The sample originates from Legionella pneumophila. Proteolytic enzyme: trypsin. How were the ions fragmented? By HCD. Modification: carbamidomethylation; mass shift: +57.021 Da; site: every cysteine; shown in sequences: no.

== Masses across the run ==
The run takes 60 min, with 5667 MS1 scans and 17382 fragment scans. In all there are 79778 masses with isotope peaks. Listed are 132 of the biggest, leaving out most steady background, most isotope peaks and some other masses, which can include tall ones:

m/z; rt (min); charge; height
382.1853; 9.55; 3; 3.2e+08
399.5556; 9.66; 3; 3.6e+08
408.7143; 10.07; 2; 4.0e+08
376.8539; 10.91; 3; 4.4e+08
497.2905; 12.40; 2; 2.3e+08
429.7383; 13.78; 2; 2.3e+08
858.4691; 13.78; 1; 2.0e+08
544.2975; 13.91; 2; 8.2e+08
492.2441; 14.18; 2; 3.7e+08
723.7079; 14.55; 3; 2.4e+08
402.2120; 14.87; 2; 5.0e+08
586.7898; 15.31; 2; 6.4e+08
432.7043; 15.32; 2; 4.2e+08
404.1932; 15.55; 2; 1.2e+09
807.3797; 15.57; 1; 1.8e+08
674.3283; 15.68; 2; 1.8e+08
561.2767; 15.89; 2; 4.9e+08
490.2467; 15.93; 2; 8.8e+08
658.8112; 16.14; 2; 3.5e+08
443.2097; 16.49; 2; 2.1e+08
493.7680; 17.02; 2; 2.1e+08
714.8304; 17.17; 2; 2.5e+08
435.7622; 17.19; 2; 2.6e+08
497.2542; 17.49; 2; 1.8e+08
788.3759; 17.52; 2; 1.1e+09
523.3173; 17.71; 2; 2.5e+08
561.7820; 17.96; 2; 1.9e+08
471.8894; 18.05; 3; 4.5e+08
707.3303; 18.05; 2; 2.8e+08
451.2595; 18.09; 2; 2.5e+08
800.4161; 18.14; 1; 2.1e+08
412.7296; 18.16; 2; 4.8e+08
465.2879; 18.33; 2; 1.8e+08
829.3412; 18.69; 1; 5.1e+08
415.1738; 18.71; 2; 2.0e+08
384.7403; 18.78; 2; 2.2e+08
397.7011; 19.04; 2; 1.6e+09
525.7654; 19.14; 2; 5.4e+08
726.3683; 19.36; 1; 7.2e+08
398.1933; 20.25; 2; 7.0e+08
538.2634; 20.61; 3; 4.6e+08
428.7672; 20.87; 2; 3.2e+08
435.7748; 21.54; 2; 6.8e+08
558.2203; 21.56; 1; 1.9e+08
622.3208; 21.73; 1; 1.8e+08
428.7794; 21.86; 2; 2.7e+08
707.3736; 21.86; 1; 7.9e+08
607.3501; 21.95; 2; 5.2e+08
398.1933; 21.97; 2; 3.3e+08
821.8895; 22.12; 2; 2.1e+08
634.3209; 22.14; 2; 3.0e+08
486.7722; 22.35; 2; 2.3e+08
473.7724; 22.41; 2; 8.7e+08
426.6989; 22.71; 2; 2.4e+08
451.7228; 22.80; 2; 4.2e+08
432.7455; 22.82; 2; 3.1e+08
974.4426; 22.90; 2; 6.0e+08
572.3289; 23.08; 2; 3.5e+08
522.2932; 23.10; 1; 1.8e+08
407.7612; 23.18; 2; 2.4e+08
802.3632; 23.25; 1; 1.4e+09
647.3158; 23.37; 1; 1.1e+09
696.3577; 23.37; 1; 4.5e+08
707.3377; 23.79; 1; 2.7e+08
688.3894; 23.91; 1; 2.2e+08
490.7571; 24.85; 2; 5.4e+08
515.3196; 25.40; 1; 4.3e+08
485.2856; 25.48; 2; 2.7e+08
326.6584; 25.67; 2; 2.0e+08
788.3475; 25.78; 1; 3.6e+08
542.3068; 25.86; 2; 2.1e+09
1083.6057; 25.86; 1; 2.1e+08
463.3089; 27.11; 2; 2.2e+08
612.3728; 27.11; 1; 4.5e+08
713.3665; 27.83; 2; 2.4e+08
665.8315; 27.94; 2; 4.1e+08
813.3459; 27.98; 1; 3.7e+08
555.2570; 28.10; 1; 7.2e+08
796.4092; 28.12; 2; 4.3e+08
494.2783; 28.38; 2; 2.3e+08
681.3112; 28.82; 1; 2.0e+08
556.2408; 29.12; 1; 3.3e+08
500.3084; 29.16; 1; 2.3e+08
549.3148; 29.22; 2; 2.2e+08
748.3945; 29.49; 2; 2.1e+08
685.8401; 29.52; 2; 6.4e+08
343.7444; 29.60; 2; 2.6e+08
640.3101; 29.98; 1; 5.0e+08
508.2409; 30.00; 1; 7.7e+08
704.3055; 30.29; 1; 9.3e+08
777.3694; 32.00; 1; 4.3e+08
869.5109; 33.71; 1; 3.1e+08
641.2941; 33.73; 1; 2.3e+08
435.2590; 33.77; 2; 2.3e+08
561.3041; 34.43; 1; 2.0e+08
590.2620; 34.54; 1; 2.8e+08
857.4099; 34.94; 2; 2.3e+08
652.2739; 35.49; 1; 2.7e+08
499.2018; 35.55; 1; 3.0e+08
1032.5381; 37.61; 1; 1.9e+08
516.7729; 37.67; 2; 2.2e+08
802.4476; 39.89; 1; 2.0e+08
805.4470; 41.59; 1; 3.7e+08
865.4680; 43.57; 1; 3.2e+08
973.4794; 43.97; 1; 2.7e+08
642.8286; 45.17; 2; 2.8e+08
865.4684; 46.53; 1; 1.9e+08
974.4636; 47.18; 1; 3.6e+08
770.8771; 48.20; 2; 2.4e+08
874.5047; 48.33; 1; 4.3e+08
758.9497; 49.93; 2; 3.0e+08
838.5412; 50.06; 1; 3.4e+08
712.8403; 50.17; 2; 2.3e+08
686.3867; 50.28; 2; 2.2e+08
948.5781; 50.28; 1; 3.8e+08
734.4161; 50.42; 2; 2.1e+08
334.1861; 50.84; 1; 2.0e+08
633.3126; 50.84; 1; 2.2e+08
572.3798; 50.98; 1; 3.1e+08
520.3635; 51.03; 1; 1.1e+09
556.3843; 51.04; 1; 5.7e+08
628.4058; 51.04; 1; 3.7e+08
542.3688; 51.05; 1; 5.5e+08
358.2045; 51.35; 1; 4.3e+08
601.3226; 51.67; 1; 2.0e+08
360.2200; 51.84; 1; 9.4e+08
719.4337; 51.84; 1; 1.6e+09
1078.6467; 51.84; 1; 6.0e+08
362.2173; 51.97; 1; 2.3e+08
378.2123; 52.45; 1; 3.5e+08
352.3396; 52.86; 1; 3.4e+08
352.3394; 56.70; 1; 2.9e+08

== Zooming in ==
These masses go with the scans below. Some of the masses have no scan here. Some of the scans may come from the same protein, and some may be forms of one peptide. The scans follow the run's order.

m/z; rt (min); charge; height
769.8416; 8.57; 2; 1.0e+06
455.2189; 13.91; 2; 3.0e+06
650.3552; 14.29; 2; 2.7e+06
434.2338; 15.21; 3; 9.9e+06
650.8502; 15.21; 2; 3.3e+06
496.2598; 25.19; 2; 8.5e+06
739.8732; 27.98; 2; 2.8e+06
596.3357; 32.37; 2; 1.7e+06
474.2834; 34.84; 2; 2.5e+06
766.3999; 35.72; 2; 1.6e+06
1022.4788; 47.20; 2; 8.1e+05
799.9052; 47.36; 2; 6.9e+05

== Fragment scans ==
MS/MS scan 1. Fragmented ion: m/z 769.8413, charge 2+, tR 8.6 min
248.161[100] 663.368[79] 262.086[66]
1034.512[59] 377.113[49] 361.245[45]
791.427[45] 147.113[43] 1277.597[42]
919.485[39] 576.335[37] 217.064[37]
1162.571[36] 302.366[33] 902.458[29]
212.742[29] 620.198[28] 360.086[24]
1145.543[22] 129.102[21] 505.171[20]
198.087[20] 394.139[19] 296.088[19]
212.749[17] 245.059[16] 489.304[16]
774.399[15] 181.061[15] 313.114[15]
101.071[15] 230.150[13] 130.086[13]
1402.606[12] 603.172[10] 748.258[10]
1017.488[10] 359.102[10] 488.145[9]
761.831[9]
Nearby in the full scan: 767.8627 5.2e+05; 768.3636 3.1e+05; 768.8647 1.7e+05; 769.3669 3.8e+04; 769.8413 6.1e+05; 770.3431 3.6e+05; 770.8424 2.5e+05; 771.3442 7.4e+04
Likeliest peptide: M[+15.9949]NDQDQQSSQITK (0.99)
Ions assigned:
m/z 101.071: Imm-Q
m/z 129.102: y1-H2O
m/z 130.086: y1-NH3
m/z 147.113: y1
m/z 198.087: b2-CH4SO
m/z 230.150: y2-H2O
m/z 245.059: b2-NH3
m/z 248.161: y2
m/z 262.086: b2
m/z 313.114: b3-CH4SO
m/z 359.102: b3-H2O
m/z 360.086: b3-NH3
m/z 361.245: y3
m/z 377.113: b3
m/z 488.145: b4-NH3
m/z 489.304: y4
m/z 505.171: b4
m/z 576.335: y5
m/z 603.172: b5-NH3
m/z 620.198: b5
m/z 663.368: y6
m/z 748.258: b6
m/z 774.399: y7-NH3
m/z 791.427: y7
m/z 902.458: y8-NH3
m/z 919.485: y8
m/z 1017.488: y9-NH3
m/z 1034.512: y9
m/z 1145.543: y10-NH3
m/z 1162.571: y10
m/z 1277.597: y11

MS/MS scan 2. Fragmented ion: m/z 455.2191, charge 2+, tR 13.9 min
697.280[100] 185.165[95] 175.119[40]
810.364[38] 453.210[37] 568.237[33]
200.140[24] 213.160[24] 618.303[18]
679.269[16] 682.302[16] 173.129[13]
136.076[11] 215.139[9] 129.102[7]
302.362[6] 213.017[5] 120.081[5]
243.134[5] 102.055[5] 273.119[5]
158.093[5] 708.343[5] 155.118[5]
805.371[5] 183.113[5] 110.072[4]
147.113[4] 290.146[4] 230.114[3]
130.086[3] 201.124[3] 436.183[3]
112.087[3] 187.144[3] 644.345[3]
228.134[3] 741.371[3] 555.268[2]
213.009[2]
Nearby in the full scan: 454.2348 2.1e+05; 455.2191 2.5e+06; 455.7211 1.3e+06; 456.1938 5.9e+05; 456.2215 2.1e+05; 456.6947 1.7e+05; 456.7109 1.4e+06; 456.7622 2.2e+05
Likeliest peptide: VLEDYDR (0.99)
Ions assigned:
m/z 102.055: Imm-E
m/z 112.087: Imm-R-NH3
m/z 136.076: Imm-Y
m/z 158.093: y1-NH3
m/z 175.119: y1
m/z 185.165: a2
m/z 213.160: b2
m/z 215.139: int(LE-CO)
m/z 243.134: int(LE)
m/z 273.119: y2-NH3
m/z 290.146: y2
m/z 436.183: y3-NH3
m/z 453.210: y3
m/z 568.237: y4
m/z 679.269: y5-H2O
m/z 697.280: y5
m/z 810.364: y6

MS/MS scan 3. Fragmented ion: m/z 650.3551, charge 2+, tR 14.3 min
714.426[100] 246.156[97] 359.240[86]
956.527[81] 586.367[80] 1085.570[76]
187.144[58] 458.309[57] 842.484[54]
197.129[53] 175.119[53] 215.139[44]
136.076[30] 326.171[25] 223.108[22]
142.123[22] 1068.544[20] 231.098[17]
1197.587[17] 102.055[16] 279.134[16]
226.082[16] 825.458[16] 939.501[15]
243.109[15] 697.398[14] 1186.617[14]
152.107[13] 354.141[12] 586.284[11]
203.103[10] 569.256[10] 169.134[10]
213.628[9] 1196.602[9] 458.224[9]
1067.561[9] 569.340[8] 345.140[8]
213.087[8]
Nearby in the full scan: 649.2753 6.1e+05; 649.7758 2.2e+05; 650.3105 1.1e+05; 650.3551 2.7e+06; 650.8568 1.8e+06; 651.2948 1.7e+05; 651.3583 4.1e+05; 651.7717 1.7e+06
Likeliest peptide: LTENQQQVIAR (0.99)
Ions assigned:
m/z 102.055: Imm-E
m/z 175.119: y1
m/z 187.144: a2
m/z 197.129: b2-H2O
m/z 203.103: int(TE-CO)
m/z 213.087: int(TE-H2O)
m/z 215.139: b2
m/z 231.098: int(TE)
m/z 243.109: int(NQ)
m/z 246.156: y2
m/z 326.171: b3-H2O
m/z 345.140: int(TEN)
m/z 359.240: y3
m/z 458.224: b4
m/z 458.309: y4
m/z 569.256: b5-NH3
m/z 569.340: y5-NH3
m/z 586.284: b5
m/z 586.367: y5
m/z 697.398: y6-NH3
m/z 714.426: y6
m/z 825.458: y7-NH3
m/z 842.484: y7
m/z 939.501: y8-NH3
m/z 956.527: y8
m/z 1067.561: y9-H2O
m/z 1068.544: y9-NH3
m/z 1085.570: y9
m/z 1186.617: y10

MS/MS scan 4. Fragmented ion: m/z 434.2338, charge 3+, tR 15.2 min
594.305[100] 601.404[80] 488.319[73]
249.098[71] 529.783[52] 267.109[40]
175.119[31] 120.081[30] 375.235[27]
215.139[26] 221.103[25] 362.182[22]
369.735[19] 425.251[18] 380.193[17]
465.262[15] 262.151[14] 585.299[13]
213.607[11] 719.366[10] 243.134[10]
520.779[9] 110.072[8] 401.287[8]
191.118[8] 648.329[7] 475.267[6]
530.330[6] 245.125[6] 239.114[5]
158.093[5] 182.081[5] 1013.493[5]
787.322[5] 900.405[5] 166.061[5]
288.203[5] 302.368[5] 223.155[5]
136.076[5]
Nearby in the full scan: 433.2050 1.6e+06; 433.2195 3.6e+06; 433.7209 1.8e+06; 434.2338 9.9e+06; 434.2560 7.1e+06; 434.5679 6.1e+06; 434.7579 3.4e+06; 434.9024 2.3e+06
Likeliest peptide: IEENREEILR (0.99)
Ions assigned:
m/z 158.093: y1-NH3
m/z 175.119: y1
m/z 215.139: a2
m/z 243.134: b2
m/z 288.203: y2
m/z 401.287: y3
m/z 465.262: y7++
m/z 520.779: y8-H2O++
m/z 529.783: y8++
m/z 530.330: y4
m/z 585.299: y9-H2O++
m/z 594.305: y9++
m/z 900.405: b7
m/z 1013.493: b8

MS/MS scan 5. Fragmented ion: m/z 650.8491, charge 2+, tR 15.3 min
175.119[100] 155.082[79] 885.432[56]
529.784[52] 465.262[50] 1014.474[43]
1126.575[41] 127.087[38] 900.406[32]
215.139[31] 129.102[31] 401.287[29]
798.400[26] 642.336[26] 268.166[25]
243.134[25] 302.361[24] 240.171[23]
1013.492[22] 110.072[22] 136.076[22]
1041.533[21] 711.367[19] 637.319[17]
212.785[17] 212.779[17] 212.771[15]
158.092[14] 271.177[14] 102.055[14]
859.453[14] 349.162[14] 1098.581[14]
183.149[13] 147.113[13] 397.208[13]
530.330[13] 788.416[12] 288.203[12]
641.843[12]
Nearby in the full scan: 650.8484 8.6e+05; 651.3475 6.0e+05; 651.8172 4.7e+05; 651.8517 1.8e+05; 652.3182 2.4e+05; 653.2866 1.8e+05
The same neutral mass as scan 4, at another charge and at about the same time. The peaks in common include that scan's b7, b8, y1, y2, y3, y4, y7++ and y8++.
Likeliest peptide: IEENREEILR (0.99)
Ions assigned:
m/z 102.055: Imm-E
m/z 158.092: y1-NH3
m/z 175.119: y1
m/z 215.139: a2
m/z 243.134: b2
m/z 271.177: y2-NH3
m/z 288.203: y2
m/z 401.287: y3
m/z 465.262: y7++
m/z 529.784: y8++
m/z 530.330: y4
m/z 641.843: precursor-H2O++
m/z 642.336: precursor-NH3++
m/z 900.406: b7
m/z 1013.492: b8
m/z 1041.533: y8-NH3
m/z 1098.581: a9
m/z 1126.575: b9

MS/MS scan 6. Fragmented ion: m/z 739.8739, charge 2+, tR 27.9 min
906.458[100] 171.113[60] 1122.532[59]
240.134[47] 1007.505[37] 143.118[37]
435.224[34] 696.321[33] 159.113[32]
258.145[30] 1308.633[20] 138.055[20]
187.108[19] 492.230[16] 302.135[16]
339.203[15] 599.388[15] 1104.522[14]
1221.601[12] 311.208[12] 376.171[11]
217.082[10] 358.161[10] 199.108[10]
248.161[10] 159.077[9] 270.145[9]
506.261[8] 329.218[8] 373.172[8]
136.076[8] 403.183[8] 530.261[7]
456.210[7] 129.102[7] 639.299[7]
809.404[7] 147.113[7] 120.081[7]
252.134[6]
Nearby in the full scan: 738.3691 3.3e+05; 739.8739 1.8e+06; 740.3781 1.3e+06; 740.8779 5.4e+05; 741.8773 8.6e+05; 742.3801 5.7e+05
Likeliest peptide: VASVDTPIGFDETK (0.99)
Ions assigned:
m/z 120.081: Imm-F
m/z 129.102: y1-H2O
m/z 143.118: a2
m/z 147.113: y1
m/z 159.077: int(AS)
m/z 159.113: int(SV-CO)
m/z 171.113: b2
m/z 187.108: int(SV)
m/z 199.108: int(TP)
m/z 217.082: int(DT)
m/z 240.134: b3-H2O
m/z 248.161: y2
m/z 258.145: b3
m/z 302.135: int(SVD)
m/z 339.203: b4-H2O
m/z 373.172: int(ASVD)
m/z 403.183: int(SVDT)
m/z 492.230: y4
m/z 530.261: int(PIGFD)
m/z 639.299: y5
m/z 696.321: y6
m/z 809.404: y7
m/z 906.458: y8
m/z 1007.505: y9
m/z 1104.522: y10-H2O
m/z 1122.532: y10
m/z 1221.601: y11
m/z 1308.633: y12

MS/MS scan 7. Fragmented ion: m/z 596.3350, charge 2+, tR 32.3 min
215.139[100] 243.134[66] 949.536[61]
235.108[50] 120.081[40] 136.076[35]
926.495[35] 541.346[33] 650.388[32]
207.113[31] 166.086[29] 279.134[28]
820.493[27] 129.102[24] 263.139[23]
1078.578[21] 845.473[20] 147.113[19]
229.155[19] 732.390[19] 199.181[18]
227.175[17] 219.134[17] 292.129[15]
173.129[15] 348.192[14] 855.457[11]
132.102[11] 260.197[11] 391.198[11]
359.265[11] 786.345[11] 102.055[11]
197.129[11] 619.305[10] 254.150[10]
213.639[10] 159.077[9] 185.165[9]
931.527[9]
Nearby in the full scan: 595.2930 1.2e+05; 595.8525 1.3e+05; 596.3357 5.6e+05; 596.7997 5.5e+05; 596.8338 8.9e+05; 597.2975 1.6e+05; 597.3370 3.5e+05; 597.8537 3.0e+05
Likeliest peptide: IEEGIYQVLK (0.99)
Ions assigned:
m/z 102.055: Imm-E
m/z 129.102: y1-H2O
m/z 136.076: Imm-Y
m/z 147.113: y1
m/z 215.139: a2
m/z 243.134: b2
m/z 260.197: y2
m/z 292.129: int(YQ)
m/z 359.265: y3
m/z 391.198: int(YQV)
m/z 650.388: y5
m/z 820.493: y7
m/z 931.527: y8-H2O
m/z 949.536: y8
m/z 1078.578: y9

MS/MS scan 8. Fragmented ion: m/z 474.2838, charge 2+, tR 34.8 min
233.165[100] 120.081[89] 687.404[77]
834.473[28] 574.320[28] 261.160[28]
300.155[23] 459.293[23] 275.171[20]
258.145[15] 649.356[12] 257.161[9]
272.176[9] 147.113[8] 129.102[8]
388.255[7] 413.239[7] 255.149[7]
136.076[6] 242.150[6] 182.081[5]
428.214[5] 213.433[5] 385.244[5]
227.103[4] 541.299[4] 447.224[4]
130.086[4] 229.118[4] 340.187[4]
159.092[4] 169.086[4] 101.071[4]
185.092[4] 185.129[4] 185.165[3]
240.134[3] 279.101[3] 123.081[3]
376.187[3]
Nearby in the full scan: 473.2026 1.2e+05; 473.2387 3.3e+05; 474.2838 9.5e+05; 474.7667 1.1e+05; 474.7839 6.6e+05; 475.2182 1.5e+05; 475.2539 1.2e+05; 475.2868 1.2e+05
Likeliest peptide: LFLDALQK (0.99)
Ions assigned:
m/z 101.071: Imm-Q
m/z 120.081: Imm-F
m/z 129.102: y1-H2O
m/z 130.086: y1-NH3
m/z 147.113: y1
m/z 185.129: int(AL)
m/z 229.118: int(LD)
m/z 233.165: a2
m/z 242.150: int(LQ)
m/z 257.161: y2-H2O
m/z 258.145: y2-NH3
m/z 261.160: b2
m/z 275.171: y2
m/z 300.155: int(LDA)
m/z 376.187: int(FLD)
m/z 388.255: y3
m/z 413.239: int(LDAL)
m/z 428.214: int(DALQ)
m/z 447.224: int(FLDA)
m/z 459.293: y4
m/z 574.320: y5
m/z 687.404: y6
m/z 834.473: y7

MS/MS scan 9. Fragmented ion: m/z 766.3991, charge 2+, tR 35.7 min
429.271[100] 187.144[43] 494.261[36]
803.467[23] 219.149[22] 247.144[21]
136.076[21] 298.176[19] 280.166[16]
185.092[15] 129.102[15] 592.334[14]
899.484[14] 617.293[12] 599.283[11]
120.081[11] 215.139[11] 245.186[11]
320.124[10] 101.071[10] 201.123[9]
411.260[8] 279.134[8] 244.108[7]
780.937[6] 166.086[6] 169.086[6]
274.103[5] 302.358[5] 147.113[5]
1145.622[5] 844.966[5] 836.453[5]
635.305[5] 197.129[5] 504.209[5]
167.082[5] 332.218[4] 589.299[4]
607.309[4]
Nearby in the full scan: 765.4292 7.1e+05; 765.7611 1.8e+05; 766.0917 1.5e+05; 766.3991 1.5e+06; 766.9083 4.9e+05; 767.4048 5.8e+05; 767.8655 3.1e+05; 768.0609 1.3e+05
Likeliest peptide: GESIDNLPVIPSYK (0.90)
Ions assigned:
m/z 129.102: y1-H2O
m/z 136.076: Imm-Y
m/z 147.113: y1
m/z 274.103: b3
m/z 494.261: y4
m/z 803.467: y7
m/z 1145.622: y10

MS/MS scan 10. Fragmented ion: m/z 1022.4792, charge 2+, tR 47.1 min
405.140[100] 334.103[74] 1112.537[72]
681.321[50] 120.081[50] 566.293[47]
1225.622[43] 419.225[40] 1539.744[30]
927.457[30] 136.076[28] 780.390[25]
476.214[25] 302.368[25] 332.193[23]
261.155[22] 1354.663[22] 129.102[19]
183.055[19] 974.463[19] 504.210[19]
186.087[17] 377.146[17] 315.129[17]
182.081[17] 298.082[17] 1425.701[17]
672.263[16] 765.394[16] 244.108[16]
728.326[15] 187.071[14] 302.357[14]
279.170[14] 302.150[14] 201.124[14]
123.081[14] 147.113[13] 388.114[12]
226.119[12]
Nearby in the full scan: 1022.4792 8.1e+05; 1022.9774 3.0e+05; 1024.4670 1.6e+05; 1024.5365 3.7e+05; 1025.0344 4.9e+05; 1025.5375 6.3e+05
Likeliest peptide: not identified

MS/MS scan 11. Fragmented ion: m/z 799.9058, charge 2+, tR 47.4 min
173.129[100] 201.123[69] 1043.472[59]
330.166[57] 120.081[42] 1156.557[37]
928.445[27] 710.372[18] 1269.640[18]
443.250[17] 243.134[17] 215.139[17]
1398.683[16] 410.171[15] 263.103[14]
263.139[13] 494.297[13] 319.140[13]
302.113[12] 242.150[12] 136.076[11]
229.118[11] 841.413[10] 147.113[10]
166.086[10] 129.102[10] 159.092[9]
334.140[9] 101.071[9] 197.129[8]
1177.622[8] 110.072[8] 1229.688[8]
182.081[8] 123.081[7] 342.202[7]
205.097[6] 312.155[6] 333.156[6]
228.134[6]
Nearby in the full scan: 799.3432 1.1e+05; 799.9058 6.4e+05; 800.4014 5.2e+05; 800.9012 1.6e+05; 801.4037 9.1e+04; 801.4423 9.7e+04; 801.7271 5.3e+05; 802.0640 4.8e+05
Likeliest peptide: TVELLDSMSESFLK (0.99)
Ions assigned:
m/z 120.081: Imm-F
m/z 129.102: y1-H2O
m/z 147.113: y1
m/z 173.129: a2
m/z 201.123: b2
m/z 215.139: int(EL-CO)
m/z 229.118: int(VE)
m/z 243.134: int(EL)
m/z 312.155: b3-H2O
m/z 330.166: b3
m/z 342.202: int(VEL)
m/z 443.250: b4
m/z 494.297: y4
m/z 710.372: y6
m/z 841.413: y7
m/z 928.445: y8
m/z 1043.472: y9
m/z 1156.557: y10
m/z 1269.640: y11
m/z 1398.683: y12

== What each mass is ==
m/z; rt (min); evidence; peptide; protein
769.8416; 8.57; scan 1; M[+15.9949]NDQDQQSSQITK; rpoD
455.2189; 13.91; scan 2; VLEDYDR; rpoD
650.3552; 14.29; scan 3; LTENQQQVIAR; rpoS
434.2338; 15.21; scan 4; IEENREEILR; rpoD
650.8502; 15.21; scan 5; IEENREEILR; rpoD
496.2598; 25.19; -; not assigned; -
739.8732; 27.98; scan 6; VASVDTPIGFDETK; rpoS
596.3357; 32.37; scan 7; IEEGIYQVLK; rpoD
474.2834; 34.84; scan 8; LFLDALQK; grpE
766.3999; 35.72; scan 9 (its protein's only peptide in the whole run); GESIDNLPVIPSYK; Protein kinase domain containing protein (A0A2S6EYQ6) (rests on one peptide)
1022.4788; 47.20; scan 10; not assigned; -
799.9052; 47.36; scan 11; TVELLDSMSESFLK; rpoD

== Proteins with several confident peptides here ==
- Scans 1, 2, 4, 5, 7 and 11: 5 peptides of RNA polymerase sigma factor RpoD (rpoD, A0A2S6F425). These scans cover residues 5-17, 128-137, 149-155, 250-263 and 337-346 of its 623 residues.
- Scans 3 and 6: 2 peptides of RNA polymerase sigma factor RpoS (rpoS, A0A2S6EYZ0). These scans cover residues 250-263 and 297-307 of its 359 residues.